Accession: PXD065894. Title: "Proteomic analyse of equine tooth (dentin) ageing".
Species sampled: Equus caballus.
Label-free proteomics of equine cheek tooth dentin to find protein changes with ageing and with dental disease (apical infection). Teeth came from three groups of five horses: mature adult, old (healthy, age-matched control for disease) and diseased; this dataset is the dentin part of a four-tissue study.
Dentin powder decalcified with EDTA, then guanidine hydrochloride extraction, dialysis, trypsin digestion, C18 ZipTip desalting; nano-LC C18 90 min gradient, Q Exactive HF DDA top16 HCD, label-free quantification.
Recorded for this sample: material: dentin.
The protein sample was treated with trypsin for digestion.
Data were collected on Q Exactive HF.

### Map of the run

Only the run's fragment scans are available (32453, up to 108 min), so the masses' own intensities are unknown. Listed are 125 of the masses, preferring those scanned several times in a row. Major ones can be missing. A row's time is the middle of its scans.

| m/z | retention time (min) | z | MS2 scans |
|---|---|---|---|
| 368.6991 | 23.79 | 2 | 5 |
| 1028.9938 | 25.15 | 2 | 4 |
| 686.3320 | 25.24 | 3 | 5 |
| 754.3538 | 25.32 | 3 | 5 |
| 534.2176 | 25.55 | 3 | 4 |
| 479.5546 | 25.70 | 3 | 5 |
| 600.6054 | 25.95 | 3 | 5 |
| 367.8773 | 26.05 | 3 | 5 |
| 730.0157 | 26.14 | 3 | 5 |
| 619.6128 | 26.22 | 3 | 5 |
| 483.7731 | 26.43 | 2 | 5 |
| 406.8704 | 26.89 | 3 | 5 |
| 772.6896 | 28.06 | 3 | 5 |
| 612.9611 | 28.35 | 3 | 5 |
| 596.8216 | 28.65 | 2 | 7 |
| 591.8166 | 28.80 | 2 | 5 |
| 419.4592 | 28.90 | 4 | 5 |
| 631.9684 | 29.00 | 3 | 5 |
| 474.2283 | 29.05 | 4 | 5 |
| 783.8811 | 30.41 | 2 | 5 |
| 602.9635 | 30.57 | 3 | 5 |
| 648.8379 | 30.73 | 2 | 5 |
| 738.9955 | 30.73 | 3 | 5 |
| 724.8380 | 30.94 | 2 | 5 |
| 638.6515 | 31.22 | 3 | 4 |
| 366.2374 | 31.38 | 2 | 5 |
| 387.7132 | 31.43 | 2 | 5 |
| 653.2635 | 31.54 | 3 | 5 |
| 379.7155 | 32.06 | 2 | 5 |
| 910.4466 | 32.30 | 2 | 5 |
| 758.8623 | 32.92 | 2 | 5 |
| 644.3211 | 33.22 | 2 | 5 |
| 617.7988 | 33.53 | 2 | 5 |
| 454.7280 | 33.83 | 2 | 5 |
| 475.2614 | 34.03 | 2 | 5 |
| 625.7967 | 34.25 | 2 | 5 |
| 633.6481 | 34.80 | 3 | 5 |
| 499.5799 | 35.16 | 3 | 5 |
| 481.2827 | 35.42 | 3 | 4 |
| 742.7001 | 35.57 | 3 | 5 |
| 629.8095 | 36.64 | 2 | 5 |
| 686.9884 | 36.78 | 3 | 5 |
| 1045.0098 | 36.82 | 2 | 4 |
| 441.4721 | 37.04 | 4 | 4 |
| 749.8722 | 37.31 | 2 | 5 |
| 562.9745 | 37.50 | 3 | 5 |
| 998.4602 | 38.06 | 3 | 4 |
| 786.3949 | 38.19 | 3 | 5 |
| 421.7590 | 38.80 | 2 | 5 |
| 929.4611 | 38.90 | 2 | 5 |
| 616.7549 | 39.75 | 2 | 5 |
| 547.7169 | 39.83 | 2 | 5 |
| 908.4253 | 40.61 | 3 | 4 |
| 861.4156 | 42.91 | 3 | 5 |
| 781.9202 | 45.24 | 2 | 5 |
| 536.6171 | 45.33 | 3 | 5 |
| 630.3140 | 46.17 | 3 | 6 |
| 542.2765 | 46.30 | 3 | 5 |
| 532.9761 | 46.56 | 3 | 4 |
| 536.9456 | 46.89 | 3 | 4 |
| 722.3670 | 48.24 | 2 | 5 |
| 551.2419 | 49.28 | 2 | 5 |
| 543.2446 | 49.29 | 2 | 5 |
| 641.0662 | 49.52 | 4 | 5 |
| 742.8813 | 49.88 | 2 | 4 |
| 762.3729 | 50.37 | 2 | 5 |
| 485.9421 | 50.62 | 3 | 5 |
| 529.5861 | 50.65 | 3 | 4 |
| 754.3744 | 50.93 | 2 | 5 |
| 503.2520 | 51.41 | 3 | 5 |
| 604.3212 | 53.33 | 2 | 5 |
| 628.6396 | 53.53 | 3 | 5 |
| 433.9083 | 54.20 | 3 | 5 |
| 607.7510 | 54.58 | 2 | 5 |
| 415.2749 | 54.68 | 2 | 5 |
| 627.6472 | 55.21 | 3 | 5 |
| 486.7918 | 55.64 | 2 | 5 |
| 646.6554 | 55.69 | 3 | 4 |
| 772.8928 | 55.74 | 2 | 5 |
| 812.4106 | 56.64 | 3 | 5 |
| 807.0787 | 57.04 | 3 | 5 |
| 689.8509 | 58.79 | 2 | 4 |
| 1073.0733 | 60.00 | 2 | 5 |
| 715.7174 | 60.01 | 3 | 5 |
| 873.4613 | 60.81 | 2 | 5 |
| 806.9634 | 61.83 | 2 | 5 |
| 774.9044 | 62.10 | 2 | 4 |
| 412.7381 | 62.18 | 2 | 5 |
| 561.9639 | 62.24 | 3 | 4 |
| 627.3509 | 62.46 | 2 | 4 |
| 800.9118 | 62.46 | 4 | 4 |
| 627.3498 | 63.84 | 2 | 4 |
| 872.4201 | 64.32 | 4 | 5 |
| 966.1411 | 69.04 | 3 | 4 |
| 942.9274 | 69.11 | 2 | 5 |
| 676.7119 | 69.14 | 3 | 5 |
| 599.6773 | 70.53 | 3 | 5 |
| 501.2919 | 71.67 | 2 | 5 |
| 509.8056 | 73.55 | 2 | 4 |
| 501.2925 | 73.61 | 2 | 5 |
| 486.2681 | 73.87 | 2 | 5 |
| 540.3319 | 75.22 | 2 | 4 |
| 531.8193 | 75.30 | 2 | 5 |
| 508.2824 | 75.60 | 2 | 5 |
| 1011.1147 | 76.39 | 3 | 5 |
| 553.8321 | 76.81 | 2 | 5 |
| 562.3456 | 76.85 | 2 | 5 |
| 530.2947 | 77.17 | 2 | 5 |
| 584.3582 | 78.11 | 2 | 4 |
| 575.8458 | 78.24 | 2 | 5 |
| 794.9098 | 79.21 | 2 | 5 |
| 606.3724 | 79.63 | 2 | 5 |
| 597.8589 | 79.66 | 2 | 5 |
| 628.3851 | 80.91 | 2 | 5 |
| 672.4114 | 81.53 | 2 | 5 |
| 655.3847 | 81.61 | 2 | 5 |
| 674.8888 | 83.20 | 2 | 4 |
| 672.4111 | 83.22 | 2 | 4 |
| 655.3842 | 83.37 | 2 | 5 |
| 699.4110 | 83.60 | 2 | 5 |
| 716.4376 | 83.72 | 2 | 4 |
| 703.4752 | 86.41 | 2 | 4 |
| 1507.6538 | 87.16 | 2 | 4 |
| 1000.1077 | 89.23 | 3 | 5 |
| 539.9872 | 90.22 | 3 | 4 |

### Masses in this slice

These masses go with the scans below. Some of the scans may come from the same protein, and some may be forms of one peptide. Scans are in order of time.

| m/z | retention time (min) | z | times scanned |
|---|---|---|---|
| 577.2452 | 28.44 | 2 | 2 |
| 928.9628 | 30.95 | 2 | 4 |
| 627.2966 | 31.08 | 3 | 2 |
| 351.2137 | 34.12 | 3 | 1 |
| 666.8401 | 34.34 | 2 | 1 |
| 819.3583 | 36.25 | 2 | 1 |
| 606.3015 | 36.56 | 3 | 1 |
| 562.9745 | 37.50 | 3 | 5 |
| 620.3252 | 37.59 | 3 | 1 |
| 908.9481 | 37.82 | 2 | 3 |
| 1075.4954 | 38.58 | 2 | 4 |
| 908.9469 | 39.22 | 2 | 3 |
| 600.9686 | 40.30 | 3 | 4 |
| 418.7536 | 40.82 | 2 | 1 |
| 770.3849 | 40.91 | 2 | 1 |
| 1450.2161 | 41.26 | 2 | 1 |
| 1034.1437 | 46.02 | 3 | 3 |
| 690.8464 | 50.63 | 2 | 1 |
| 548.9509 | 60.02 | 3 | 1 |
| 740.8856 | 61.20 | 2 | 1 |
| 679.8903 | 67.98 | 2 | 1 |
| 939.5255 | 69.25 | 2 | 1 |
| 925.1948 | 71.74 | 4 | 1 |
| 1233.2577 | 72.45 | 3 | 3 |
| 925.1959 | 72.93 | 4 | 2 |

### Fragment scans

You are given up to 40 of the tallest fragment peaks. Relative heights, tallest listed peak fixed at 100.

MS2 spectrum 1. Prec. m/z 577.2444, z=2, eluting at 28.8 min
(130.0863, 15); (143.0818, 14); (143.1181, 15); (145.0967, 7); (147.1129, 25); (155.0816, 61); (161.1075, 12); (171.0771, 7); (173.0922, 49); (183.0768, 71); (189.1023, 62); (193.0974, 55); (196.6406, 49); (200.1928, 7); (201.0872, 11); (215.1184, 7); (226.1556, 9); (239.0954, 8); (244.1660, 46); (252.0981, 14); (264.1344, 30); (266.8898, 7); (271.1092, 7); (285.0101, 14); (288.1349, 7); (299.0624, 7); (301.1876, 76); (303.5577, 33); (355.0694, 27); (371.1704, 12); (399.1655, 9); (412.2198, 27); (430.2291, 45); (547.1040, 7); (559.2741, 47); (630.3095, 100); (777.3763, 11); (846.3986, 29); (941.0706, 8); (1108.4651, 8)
Marked peaks:
147.11: y1
244.17: y2
301.19: y3
430.23: y4
559.27: y5
201.09: b2
130.09: y1-NH3
226.16: y2-H2O
412.22: y4-H2O
183.08: b2-H2O
173.09: a2
First choice: EAC[+57.0215]FSEEGPK
Estimated probability: 99%

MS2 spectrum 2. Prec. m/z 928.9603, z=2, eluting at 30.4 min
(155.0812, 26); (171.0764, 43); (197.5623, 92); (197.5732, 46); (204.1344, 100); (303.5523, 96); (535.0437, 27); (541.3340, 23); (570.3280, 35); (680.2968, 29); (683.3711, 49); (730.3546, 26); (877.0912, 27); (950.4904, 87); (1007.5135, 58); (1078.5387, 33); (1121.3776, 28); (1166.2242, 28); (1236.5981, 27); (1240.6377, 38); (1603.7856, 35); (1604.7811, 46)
Marked peaks:
204.13: y2
570.33: y6
683.37: y7
950.49: y10
1007.51: y11
1078.54: y12
1603.79: y18
1604.78: y18 iso1
First choice: VGPP[+15.9949]GPSGNAGPP[+15.9949]GP[+15.9949]P[+15.9949]GPVGK
Estimated probability: 25%

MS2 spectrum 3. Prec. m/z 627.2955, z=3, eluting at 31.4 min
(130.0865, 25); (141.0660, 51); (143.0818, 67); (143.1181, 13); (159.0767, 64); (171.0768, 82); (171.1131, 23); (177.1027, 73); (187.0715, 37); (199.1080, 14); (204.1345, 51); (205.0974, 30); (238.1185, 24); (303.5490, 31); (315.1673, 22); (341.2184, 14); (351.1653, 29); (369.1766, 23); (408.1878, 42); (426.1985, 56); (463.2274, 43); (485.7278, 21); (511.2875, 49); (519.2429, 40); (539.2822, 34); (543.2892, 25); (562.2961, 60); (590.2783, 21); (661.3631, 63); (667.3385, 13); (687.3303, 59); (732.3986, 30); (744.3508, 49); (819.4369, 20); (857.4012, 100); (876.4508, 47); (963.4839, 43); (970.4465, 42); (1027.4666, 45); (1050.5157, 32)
Marked peaks:
204.13: y2
519.24: y5
590.28: y6
687.33: y7
744.35: y8
857.40: y9
970.45: y10
485.73: y10++
1027.47: y11
187.07: b2
130.09: y1-NH3
315.17: y3-H2O
159.08: a2
369.18: P[+15.9949]GPT internal
426.20: P[+15.9949]GPTG internal
539.28: P[+15.9949]GPTGI internal
First choice: GEP[+15.9949]GPTGIQGP[+15.9949]P[+15.9949]GPAGEEGK
Estimated probability: 35%

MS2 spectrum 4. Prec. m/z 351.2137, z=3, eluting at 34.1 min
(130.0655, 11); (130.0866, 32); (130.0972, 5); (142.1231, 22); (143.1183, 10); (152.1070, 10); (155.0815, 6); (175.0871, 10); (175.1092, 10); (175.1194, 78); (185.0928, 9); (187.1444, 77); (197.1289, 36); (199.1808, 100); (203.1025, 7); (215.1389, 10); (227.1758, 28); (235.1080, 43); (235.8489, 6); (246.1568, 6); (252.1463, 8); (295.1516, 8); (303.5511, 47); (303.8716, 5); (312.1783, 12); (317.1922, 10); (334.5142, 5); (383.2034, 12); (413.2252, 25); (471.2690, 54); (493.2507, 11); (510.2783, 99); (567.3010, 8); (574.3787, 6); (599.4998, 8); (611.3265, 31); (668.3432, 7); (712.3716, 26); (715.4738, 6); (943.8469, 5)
Marked peaks:
175.12: y1
312.18: y2
413.23: y3
510.28: y4
611.33: y5
712.37: y6
227.18: b2
295.15: y2-NH3
493.25: y4-NH3
199.18: a2
175.11: TT-CO internal
185.09: TT-H2O internal
187.14: LT-CO internal
197.13: LT-H2O internal
203.10: TT internal
215.14: LT internal
First choice: LLLTTPTHR
Estimated probability: 99%

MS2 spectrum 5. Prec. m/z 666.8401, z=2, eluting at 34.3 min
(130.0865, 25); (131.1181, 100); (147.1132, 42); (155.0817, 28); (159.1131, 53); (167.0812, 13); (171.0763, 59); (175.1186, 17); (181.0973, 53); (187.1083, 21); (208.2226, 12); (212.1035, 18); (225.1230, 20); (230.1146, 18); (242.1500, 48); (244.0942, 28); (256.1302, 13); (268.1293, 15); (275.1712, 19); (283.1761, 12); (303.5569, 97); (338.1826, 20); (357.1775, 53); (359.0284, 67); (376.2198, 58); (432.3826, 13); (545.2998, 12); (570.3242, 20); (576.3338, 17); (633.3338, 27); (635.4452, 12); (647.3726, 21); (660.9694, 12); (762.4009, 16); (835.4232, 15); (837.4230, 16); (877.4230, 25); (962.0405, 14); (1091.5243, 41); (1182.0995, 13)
Marked peaks:
147.11: y1
275.17: y2
376.22: y3
576.33: y5
647.37: y6
762.40: y7
877.42: y8
1091.52: y10
242.15: b2
357.18: b3
130.09: y1-NH3
225.12: b2-NH3
First choice: LQDVDDASITQK
Estimated probability: 99%

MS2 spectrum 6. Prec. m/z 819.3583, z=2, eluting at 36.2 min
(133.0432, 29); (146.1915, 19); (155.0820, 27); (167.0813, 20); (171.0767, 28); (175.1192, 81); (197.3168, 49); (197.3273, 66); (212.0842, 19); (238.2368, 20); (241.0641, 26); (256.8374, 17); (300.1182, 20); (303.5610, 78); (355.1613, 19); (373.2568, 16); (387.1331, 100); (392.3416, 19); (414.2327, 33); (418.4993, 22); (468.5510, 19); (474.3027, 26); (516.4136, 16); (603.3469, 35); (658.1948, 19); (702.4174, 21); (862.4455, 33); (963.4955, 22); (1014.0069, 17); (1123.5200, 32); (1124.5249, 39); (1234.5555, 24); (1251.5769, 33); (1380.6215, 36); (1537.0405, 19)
Marked peaks:
175.12: y1
373.26: y3
474.30: y4
603.35: y5
702.42: y6
862.45: y7
963.50: y8
1123.52: y9
1251.58: y10
1380.62: y11
387.13: b3
1234.56: y10-NH3
658.19: b5-NH3
133.04: a1
355.16: PEQ internal
1124.52: y9 iso1
First choice: C[+57.0215]PEQC[+57.0215]TC[+57.0215]VETVVR
Estimated probability: 99%

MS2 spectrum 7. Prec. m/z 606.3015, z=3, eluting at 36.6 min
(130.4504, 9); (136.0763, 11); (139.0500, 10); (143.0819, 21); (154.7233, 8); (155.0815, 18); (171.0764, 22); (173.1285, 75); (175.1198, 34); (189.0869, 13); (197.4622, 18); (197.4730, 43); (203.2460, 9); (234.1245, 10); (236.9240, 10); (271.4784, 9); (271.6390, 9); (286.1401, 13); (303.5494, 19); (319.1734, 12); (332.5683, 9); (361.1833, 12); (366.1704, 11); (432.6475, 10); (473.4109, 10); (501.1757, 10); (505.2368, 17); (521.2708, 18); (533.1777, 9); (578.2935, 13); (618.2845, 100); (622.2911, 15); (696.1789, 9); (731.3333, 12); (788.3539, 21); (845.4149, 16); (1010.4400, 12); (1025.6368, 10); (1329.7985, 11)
Marked peaks:
175.12: y1
319.17: y3
505.24: y5
618.28: y6
731.33: y7
366.17: y7++
788.35: y8
155.08: b2
521.27: b6
578.29: b7
845.41: b10
First choice: GPP[+15.9949]GPVGPP[+15.9949]GLAGP[+15.9949]P[+15.9949]GESGR
Estimated probability: 60%
Runners-up: GPPGP[+15.9949]VGPP[+15.9949]GLAGP[+15.9949]P[+15.9949]GESGR - 5%
The doubt is over which residue is modified.

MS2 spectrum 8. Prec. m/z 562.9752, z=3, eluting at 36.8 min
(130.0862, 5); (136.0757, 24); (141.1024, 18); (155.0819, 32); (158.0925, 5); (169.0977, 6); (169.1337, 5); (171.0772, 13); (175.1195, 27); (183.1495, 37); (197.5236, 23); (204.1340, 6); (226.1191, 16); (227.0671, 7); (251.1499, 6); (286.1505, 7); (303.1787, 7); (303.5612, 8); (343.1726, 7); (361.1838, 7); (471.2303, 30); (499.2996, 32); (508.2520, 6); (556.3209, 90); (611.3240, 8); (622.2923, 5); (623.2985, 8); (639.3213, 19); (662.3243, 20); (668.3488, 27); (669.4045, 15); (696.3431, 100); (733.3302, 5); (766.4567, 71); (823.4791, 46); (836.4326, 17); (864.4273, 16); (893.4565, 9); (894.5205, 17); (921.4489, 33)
Marked peaks:
175.12: y1
303.18: y3
499.30: y5
556.32: y6
669.40: y7
766.46: y8
823.48: y9
894.52: y10
343.17: b3
471.23: b5
639.32: b7
696.34: b8
864.43: b10
921.45: b11
158.09: y1-NH3
286.15: y3-NH3
622.29: b7-NH3
611.32: a7
668.35: a8
836.43: a10
893.46: a11
141.10: PA-CO internal
155.08: GP internal
169.10: PA internal
226.12: AGP internal
First choice: RGEAGPAGPAGPIGPVGAR
Estimated probability: 99%

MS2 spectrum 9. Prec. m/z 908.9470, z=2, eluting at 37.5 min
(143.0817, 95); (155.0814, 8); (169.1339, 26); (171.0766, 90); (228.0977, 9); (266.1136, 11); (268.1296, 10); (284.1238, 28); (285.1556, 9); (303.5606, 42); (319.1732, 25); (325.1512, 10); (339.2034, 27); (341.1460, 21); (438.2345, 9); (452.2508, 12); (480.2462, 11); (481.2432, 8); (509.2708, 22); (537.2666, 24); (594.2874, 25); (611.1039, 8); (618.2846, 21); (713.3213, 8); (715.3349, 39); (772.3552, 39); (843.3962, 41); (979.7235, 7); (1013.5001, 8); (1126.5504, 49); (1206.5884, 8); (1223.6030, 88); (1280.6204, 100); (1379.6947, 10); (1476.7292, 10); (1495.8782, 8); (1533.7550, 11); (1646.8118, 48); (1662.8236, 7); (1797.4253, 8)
Marked peaks:
319.17: y3
618.28: y6
715.33: y7
772.36: y8
843.40: y9
1013.50: y11
1126.55: y12
1223.60: y13
1280.62: y14
1379.69: y15
1476.73: y16
1533.76: y17
1646.81: y18
171.08: b2
284.12: b3
341.15: b4
537.27: b6
594.29: b7
1206.59: y13-NH3
266.11: b3-H2O
143.08: a2
509.27: a6
155.08: GP internal
268.13: P[+15.9949]GP internal
325.15: GPP[+15.9949]G internal
339.20: LAGP internal
452.25: PP[+15.9949]GLA internal
480.25: P[+15.9949]P[+15.9949]GPV internal
First choice: GP[+15.9949]P[+15.9949]GPVGPP[+15.9949]GLAGPP[+15.9949]GESGR
Estimated probability: 75%

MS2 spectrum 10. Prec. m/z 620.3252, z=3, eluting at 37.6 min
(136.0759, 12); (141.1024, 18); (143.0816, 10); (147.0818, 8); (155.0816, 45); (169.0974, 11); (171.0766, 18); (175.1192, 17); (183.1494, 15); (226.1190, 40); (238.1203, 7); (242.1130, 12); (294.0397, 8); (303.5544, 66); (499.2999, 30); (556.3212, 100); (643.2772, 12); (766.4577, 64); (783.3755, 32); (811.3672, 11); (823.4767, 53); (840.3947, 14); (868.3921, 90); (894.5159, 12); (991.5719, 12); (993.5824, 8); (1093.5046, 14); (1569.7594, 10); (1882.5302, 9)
Against scan 8, the neutral mass is about 172.05 Da heavier. The peaks in common include scan 8's y1, y5, y6, y8, y9 and y10. Shifted by that mass: scan 8's b5 to 643.28 (b7 here), b7 to 811.37 (b9 here), b8 to 868.39 (b10 here), b11 to 1093.50 (b13 here).
Marked peaks:
175.12: y1
499.30: y5
556.32: y6
766.46: y8
823.48: y9
894.52: y10
991.57: y11
643.28: b7
811.37: b9
868.39: b10
1093.50: b13
783.38: a9
840.39: a10
141.10: PA-CO internal
155.08: GP internal
169.10: PA internal
226.12: AGP internal
First choice: GDRGEAGPAGPAGPIGPVGAR
Estimated probability: 90%

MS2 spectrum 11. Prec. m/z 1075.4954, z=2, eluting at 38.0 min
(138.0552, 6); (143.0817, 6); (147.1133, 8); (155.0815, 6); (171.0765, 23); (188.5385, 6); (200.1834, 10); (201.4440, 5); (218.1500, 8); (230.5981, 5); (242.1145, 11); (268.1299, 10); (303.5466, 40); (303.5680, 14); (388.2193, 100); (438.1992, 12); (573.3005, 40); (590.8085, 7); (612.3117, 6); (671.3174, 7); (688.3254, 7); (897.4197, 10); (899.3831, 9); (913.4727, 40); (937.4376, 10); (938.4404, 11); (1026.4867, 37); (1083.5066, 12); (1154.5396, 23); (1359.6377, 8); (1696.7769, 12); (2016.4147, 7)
Marked peaks:
147.11: y1
218.15: y2
388.22: y4
573.30: y6
688.33: y7
1026.49: y11
1083.51: y12
1154.54: y13
1696.78: y19
897.42: y20++
143.08: P[+15.9949]G-CO internal
155.08: GP internal
171.08: P[+15.9949]G internal
242.11: QP[+15.9949] internal
268.13: P[+15.9949]GP internal
438.20: P[+15.9949]GPP[+15.9949]G internal
First choice: GEP[+15.9949]GPP[+15.9949]GPAGFAGPP[+15.9949]GADGQP[+15.9949]GAK
Estimated probability: 35%

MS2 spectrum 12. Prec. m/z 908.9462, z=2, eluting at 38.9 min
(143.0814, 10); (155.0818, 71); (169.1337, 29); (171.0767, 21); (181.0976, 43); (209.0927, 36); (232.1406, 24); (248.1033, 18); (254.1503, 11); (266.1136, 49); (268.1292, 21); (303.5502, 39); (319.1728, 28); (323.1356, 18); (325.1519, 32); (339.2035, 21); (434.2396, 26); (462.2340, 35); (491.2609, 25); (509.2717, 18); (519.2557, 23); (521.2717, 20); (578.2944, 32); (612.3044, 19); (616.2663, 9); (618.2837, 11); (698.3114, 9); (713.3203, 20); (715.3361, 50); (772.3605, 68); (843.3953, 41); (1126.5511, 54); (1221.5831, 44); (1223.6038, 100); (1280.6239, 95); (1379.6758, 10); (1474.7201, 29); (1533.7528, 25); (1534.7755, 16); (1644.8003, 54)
Marked peaks:
232.14: y2
319.17: y3
618.28: y6
715.34: y7
772.36: y8
843.40: y9
1126.55: y12
1223.60: y13
612.30: y13++
1280.62: y14
155.08: b2
268.13: b3
325.15: b4
698.31: y7-NH3
1474.72: y16-H2O
1644.80: y18-H2O
519.26: b6-H2O
143.08: P[+15.9949]G-CO internal
171.08: P[+15.9949]G internal
254.15: VGP internal
339.20: LAGP internal
509.27: PP[+15.9949]GLAG internal
First choice: GPP[+15.9949]GP[+15.9949]VGPP[+15.9949]GLAGPP[+15.9949]GESGR
Estimated probability: 40%
Runners-up: GP[+15.9949]P[+15.9949]GPVGPP[+15.9949]GLAGPP[+15.9949]GESGR - 30%
The doubt is over which residue is modified.

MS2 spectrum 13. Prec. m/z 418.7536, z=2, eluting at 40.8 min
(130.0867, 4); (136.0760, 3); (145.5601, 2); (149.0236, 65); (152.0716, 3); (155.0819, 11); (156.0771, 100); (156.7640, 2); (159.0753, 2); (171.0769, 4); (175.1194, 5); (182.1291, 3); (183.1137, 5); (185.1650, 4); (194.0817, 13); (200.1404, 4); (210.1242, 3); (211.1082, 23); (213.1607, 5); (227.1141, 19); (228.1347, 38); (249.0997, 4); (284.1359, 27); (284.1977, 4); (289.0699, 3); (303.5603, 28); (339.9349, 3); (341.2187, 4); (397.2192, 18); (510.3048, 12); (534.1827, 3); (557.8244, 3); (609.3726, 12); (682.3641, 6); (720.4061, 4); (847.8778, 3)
Marked peaks:
156.08: y1
227.11: y2
284.14: y3
397.22: y4
510.30: y5
609.37: y6
228.13: b2
720.41: y7-NH3
210.12: b2-H2O
211.11: b2-NH3
200.14: a2
185.17: VL-CO internal
213.16: VL internal
284.20: LLG internal
341.22: QVL internal
First choice: VQVLLGAH
Estimated probability: 99%

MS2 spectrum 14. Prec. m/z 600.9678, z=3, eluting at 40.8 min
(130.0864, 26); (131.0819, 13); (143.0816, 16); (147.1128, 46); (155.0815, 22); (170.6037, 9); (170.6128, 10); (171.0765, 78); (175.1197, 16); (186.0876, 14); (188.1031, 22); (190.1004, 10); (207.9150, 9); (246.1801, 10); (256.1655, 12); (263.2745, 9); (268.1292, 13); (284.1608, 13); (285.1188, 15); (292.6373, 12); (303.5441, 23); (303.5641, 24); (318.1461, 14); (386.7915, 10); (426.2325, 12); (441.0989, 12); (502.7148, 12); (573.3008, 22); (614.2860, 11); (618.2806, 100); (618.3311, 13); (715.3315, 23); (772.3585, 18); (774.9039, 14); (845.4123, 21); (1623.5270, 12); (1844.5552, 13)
Marked peaks:
175.12: y1
618.28: y6
715.33: y7
772.36: y8
155.08: b2
268.13: b3
845.41: b10
284.16: P[+15.9949]GL internal
First choice: GPP[+15.9949]GPVGPP[+15.9949]GLAGPP[+15.9949]GESGR
Estimated probability: 30%

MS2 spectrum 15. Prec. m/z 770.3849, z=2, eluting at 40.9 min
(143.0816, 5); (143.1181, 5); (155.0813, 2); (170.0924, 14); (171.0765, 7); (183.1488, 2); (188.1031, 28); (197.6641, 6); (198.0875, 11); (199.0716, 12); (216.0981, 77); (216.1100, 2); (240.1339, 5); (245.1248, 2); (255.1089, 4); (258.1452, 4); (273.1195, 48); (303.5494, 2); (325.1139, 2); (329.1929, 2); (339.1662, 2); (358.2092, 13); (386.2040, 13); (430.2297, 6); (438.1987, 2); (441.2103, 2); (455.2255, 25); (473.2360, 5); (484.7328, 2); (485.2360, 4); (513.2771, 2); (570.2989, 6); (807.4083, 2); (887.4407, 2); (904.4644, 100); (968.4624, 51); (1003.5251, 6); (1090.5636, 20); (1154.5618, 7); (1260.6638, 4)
Marked peaks:
329.19: y3
513.28: y5
570.30: y6
968.46: y10
484.73: y10++
1154.56: y12
216.10: b2
273.12: b3
386.20: b4
473.24: b5
198.09: b2-H2O
255.11: b3-H2O
455.23: b5-H2O
188.10: a2
245.12: a3
358.21: a4
143.08: P[+15.9949]G-CO internal
155.08: GP internal
171.08: P[+15.9949]G internal
240.13: GIS-H2O internal
258.15: GIS internal
339.17: PSGP internal
First choice: [+57.0215]-SAGISVP[+15.9949]GPMGPSGPR
Estimated probability: 50%
Runners-up: [+57.0215]-SAGISVPGPM[+15.9949]GPSGPR - 20%
The doubt is over which residue is modified.

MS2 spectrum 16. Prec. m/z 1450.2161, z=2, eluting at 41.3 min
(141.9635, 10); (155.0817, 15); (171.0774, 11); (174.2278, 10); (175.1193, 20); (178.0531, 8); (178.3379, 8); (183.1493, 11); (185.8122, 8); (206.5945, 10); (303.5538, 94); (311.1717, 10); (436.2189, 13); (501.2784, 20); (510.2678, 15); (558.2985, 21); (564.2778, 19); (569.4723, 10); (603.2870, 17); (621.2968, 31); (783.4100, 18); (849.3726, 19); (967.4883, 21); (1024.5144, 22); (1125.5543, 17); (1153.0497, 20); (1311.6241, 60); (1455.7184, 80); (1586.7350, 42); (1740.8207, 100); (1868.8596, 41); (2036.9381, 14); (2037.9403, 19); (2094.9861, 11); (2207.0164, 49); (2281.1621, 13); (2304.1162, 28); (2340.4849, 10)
Marked peaks: nothing assigned
First choice: unidentified

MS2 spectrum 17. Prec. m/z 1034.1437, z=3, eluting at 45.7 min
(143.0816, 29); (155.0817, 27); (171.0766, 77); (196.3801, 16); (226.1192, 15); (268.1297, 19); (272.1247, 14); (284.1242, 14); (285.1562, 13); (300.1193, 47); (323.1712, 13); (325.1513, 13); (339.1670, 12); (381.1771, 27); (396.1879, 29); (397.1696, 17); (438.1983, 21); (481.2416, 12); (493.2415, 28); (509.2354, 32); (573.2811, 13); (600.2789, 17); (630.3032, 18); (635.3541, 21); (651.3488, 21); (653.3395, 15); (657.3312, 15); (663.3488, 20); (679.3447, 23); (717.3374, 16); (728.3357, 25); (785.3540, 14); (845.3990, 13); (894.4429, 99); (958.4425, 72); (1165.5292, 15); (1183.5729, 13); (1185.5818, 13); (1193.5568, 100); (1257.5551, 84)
Marked peaks:
573.28: y5
630.30: y6
717.34: y7
845.40: y9
958.44: y10
1257.56: y13
679.34: b8
653.34: y7-CH4SO
894.44: y10-CH4SO
1193.56: y13-CH4SO
323.17: b4-H2O
651.35: a8
268.13: P[+15.9949]GP internal
284.12: PGE internal
300.12: GEP[+15.9949] internal
325.15: GPP[+15.9949]G internal
339.17: PP[+15.9949]GA internal
381.18: P[+15.9949]GPP[+15.9949] internal
396.19: P[+15.9949]GPQ internal
397.17: PGEP[+15.9949] internal
438.20: P[+15.9949]GPP[+15.9949]G internal
509.24: P[+15.9949]GPP[+15.9949]GA internal
600.28: P[+15.9949]GPQGF internal
First choice: GLP[+15.9949]GPP[+15.9949]GAP[+15.9949]GPQGFQGPPGEP[+15.9949]GEP[+15.9949]GASGPM[+15.9949]GPR
Estimated probability: 15%
Runners-up: GLP[+15.9949]GPP[+15.9949]GAPGPQGFQGPP[+15.9949]GEP[+15.9949]GEP[+15.9949]GASGPM[+15.9949]GPR - 15%
The doubt is over which residue is modified.

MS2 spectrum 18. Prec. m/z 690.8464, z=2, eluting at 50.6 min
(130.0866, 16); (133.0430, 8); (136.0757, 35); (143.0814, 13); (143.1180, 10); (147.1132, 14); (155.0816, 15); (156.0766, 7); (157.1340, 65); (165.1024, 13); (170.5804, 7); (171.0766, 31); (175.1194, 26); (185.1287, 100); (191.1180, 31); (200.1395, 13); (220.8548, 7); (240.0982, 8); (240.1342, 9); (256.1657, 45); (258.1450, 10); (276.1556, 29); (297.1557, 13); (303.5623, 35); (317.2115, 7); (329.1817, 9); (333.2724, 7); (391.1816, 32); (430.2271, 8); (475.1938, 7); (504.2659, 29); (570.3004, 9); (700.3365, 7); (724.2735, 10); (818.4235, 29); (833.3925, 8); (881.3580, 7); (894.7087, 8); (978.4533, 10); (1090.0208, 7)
Marked peaks:
147.11: y1
276.16: y2
391.18: y3
504.27: y4
818.42: y8
978.45: y9
185.13: b2
256.17: b3
130.09: y1-NH3
258.15: y2-H2O
157.13: a2
143.08: AA internal
133.04: Imm-C(cam)
First choice: IAAFC[+57.0215]GGSIIN[+0.9840]EK
Estimated probability: 99%

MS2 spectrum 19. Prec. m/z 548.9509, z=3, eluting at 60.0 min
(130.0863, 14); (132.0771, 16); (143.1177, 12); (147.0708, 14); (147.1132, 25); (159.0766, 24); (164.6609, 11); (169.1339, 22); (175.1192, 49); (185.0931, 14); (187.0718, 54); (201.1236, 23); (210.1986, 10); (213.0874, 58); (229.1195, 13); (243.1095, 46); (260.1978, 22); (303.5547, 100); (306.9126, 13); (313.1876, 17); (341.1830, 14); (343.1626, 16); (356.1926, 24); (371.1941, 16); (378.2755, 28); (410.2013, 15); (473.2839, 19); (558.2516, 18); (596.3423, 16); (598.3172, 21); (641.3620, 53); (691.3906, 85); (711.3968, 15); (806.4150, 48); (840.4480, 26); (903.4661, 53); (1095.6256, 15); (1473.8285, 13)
Marked peaks:
175.12: y1
473.28: y4
691.39: y6
806.42: y7
903.47: y8
243.11: b2
356.19: b3
558.25: b5
First choice: NQISDIAPDAFQGLR
Estimated probability: 99%

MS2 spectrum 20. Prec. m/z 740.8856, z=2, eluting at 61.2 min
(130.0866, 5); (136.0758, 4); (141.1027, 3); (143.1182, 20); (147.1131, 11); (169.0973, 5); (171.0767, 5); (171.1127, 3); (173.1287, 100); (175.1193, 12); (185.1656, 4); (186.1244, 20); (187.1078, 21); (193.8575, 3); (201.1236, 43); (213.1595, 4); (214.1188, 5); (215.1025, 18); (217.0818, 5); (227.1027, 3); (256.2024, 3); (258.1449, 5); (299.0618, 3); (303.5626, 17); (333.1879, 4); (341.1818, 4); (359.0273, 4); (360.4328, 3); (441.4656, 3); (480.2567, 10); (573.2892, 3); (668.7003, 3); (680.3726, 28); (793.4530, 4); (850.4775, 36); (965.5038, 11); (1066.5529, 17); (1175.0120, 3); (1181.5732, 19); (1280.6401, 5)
Marked peaks:
175.12: y1
333.19: y3
480.26: y4
680.37: y6
793.45: y7
850.48: y8
965.50: y9
1066.55: y10
1181.57: y11
1280.64: y12
201.12: b2
173.13: a2
143.12: GI-CO internal
171.11: GI internal
185.17: IV-CO internal
187.11: VD-CO internal
213.16: IV internal
215.10: VD internal
217.08: DT internal
First choice: SIVDTN[+0.9840]GITVFGTR
Estimated probability: 99%

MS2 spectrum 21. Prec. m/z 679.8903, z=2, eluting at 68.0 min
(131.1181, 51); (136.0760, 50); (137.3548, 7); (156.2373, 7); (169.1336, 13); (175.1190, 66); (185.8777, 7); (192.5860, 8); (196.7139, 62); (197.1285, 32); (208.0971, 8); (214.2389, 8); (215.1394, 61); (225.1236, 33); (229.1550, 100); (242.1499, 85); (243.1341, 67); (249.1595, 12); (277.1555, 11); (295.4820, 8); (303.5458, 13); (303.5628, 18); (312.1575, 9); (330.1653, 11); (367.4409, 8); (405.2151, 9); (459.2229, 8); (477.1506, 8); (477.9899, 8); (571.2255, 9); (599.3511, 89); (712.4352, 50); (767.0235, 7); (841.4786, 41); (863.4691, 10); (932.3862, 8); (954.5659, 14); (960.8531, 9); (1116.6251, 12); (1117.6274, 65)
Marked peaks:
175.12: y1
599.35: y5
712.44: y6
841.48: y7
954.57: y8
1117.63: y9
242.15: b2
405.22: b3
225.12: b2-NH3
169.13: PV-CO internal
197.13: PV internal
215.14: LQ[+0.9840]-CO internal
243.13: LQ[+0.9840] internal
249.16: YL-CO internal
277.16: YL internal
136.08: Imm-Y
First choice: LQYLQ[+0.9840]LPVLDR
Estimated probability: 99%

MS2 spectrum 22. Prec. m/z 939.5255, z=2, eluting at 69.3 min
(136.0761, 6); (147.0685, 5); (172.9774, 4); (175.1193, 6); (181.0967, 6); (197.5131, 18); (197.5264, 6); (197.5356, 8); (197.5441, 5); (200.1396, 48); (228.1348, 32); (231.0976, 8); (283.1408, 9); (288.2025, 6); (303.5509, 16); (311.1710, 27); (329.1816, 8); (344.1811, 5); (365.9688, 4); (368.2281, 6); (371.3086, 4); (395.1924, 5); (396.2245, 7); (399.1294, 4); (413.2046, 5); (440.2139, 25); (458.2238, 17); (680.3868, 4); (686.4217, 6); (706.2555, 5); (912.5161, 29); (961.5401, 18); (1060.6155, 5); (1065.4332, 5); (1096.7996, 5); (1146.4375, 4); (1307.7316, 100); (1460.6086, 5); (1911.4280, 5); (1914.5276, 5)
Marked peaks:
175.12: y1
288.20: y2
686.42: y6
912.52: y8
1307.73: y12
228.13: b2
329.18: b3
458.22: b4
311.17: b3-H2O
440.21: b4-H2O
200.14: a2
231.10: TE internal
283.14: PAN internal
344.18: LTE internal
396.22: IPAN internal
First choice: [+57.0215]-GLTEIPANLPEGIVEIR
Estimated probability: 75%

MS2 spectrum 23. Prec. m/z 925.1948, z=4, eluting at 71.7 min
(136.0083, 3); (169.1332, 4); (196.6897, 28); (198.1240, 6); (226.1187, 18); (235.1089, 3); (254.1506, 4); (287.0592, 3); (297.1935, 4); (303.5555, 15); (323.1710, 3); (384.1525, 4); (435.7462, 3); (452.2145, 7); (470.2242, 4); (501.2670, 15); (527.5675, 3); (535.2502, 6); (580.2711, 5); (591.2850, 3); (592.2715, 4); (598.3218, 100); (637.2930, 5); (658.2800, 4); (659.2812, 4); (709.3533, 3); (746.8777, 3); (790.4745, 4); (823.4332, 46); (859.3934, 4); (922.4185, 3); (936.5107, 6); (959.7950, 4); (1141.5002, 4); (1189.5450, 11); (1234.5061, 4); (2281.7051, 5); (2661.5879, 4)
Marked peaks:
501.27: y4
598.32: y5
823.43: y7
936.51: y8
922.42: b11
1189.55: b14
709.35: y6-NH3
384.15: b5-H2O
580.27: b7-H2O
637.29: b8-H2O
198.12: PQ-CO internal
226.12: PQ internal
235.11: FS internal
254.15: GPV internal
323.17: PQP internal
452.21: PPQE internal
535.25: PP[+15.9949]GP[+15.9949]PG internal
First choice: TGDAGPVGPP[+15.9949]GP[+15.9949]PGP[+15.9949]P[+15.9949]GPPGPPSGGFDFSFLPQPPQEK
Estimated probability: 30%

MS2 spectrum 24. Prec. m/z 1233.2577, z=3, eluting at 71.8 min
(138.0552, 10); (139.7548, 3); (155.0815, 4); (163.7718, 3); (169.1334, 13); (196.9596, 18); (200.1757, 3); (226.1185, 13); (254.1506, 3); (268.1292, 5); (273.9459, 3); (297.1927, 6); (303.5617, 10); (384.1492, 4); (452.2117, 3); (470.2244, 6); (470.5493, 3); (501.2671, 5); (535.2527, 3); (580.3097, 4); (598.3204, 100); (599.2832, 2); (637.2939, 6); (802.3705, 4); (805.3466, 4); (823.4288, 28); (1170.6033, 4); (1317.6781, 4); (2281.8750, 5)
Marked peaks:
501.27: y4
598.32: y5
823.43: y7
1170.60: y10
1317.68: y11
580.31: y5-H2O
384.15: b5-H2O
637.29: b8-H2O
155.08: GP internal
226.12: PQ internal
254.15: GPV internal
268.13: P[+15.9949]GP internal
452.21: PPQE internal
535.25: P[+15.9949]P[+15.9949]GPPG internal
First choice: TGDAGPVGP[+15.9949]P[+15.9949]GP[+15.9949]P[+15.9949]GPPGPPGPPSGGFDFSFLPQPPQEK
Estimated probability: 10%
Runners-up: TGDAGPVGP[+15.9949]P[+15.9949]GP[+15.9949]PGPP[+15.9949]GPPGPPSGGFDFSFLPQPPQEK - 10%; TGDAGPVGP[+15.9949]P[+15.9949]GP[+15.9949]PGPPGPP[+15.9949]GPPSGGFDFSFLPQPPQEK - 10%
The doubt is over which residue is modified.

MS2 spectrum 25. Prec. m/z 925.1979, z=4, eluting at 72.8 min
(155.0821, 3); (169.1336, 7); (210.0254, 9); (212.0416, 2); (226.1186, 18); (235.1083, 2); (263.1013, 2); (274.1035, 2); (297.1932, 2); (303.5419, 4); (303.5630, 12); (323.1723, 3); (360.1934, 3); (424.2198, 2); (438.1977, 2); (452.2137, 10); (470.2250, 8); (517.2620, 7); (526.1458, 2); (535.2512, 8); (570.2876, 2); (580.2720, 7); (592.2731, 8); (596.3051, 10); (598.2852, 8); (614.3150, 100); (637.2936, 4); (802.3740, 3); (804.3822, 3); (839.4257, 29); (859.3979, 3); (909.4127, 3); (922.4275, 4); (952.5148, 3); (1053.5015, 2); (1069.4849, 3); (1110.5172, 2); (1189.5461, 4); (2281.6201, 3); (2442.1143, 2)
Marked peaks:
517.26: y4
614.32: y5
839.43: y7
952.51: y8
274.10: b3
598.29: b7
922.43: b11
1189.55: b14
596.31: y5-H2O
580.27: b7-H2O
637.29: b8-H2O
570.29: a7
155.08: GP internal
226.12: PQ internal
235.11: FS internal
263.10: FD internal
323.17: PQP internal
438.20: P[+15.9949]GP[+15.9949]PG internal
535.25: PP[+15.9949]GP[+15.9949]PG internal
First choice: TGDAGPVGPP[+15.9949]GP[+15.9949]PGP[+15.9949]PGPPGPPSGGFDFSFLPQPP[+15.9949]QEK
Estimated probability: 10%
Runners-up: TGDAGPVGP[+15.9949]PGPP[+15.9949]GP[+15.9949]PGPPGPPSGGFDFSFLPQPP[+15.9949]QEK - 10%; TGDAGPVGP[+15.9949]PGP[+15.9949]PGPP[+15.9949]GPPGPPSGGFDFSFLPQPP[+15.9949]QEK - 10%; TGDAGPVGP[+15.9949]PGP[+15.9949]PGPPGPP[+15.9949]GPPSGGFDFSFLPQPP[+15.9949]QEK - 10%
The doubt is over which residue is modified.

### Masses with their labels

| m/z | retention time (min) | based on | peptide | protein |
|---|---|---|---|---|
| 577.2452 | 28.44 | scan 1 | EAC[+57.0215]FSEEGPK | AFM |
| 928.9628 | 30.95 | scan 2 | VGPP[+15.9949]GPSGNAGPP[+15.9949]GP[+15.9949]P[+15.9949]GPVGK (only a guess) | COL1A1, if the peptide is right |
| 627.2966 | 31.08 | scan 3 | GEP[+15.9949]GPTGIQGP[+15.9949]P[+15.9949]GPAGEEGK (only a guess) | COL1A1, if the peptide is right |
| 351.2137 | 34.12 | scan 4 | LLLTTPTHR | SLIT3 |
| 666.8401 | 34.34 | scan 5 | LQDVDDASITQK | AFM |
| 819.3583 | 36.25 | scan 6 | C[+57.0215]PEQC[+57.0215]TC[+57.0215]VETVVR | SLIT3 |
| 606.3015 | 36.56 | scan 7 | GPP[+15.9949]GPVGPP[+15.9949]GLAGP[+15.9949]P[+15.9949]GESGR (uncertain) | COL1A1, if the peptide is right |
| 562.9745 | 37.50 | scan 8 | RGEAGPAGPAGPIGPVGAR | COL1A1 |
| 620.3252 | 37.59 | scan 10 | GDRGEAGPAGPAGPIGPVGAR | COL1A1 |
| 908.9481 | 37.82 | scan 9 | GP[+15.9949]P[+15.9949]GPVGPP[+15.9949]GLAGPP[+15.9949]GESGR (uncertain) | COL1A1, if the peptide is right |
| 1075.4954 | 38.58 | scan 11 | GEP[+15.9949]GPP[+15.9949]GPAGFAGPP[+15.9949]GADGQP[+15.9949]GAK (only a guess) | COL1A1, if the peptide is right |
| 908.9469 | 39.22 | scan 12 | GPP[+15.9949]GP[+15.9949]VGPP[+15.9949]GLAGPP[+15.9949]GESGR (only a guess) | COL1A1, if the peptide is right |
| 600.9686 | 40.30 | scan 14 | GPP[+15.9949]GPVGPP[+15.9949]GLAGPP[+15.9949]GESGR (only a guess) | COL1A1, if the peptide is right |
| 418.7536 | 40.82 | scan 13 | VQVLLGAH | Complement factor D (A0A3Q2LBP6) |
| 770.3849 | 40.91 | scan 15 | [+57.0215]-SAGISVP[+15.9949]GPMGPSGPR (uncertain) | COL1A1, if the peptide is right |
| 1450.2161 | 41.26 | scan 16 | not assigned | - |
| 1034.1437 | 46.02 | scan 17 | GLP[+15.9949]GPP[+15.9949]GAP[+15.9949]GPQGFQGPPGEP[+15.9949]GEP[+15.9949]GASGPM[+15.9949]GPR (only a guess) | COL1A1, if the peptide is right |
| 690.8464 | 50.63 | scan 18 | IAAFC[+57.0215]GGSIIN[+0.9840]EK | Coagulation factor IX (F6RFT9) |
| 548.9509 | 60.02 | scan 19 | NQISDIAPDAFQGLR | SLIT3 |
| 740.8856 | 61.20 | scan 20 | SIVDTN[+0.9840]GITVFGTR | COL11A1 |
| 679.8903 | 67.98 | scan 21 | LQYLQ[+0.9840]LPVLDR | Complement factor D (A0A3Q2LBP6) |
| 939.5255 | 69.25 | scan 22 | [+57.0215]-GLTEIPANLPEGIVEIR (uncertain) | SLIT3, if the peptide is right |
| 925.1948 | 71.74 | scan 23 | TGDAGPVGPP[+15.9949]GP[+15.9949]PGP[+15.9949]P[+15.9949]GPPGPPSGGFDFSFLPQPPQEK (only a guess) | COL1A1, if the peptide is right |
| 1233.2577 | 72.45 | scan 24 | TGDAGPVGP[+15.9949]P[+15.9949]GP[+15.9949]P[+15.9949]GPPGPPGPPSGGFDFSFLPQPPQEK (only a guess) | COL1A1, if the peptide is right |
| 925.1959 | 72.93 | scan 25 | TGDAGPVGPP[+15.9949]GP[+15.9949]PGP[+15.9949]PGPPGPPSGGFDFSFLPQPP[+15.9949]QEK (only a guess) | COL1A1, if the peptide is right |

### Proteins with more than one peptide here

- Scans 1 and 5: 2 peptides of Afamin (AFM, F7B3I5). These scans cover residues 26-37 and 587-596 of its 604 residues.
- Scans 4, 6 and 19: 3 peptides of Slit homolog 3 protein (SLIT3, A0A9L0THH5). These scans cover residues 341-355, 725-737 and 894-902 of its 1528 residues. Scan 22 may belong here too.
- Scans 8 and 10: 2 peptides of Collagen type I alpha 1 chain (COL1A1, A0A9L0RB71). These scans cover residues 1055-1075 of its 1455 residues. Scans 2, 3, 7, 9, 11, 12, 14, 15, 17, 23, 24 and 25 may belong here too.
- Scans 13 and 21: 2 peptides of Complement factor D (A0A3Q2LBP6). These scans cover residues 236-243 and 326-336 of its 419 residues.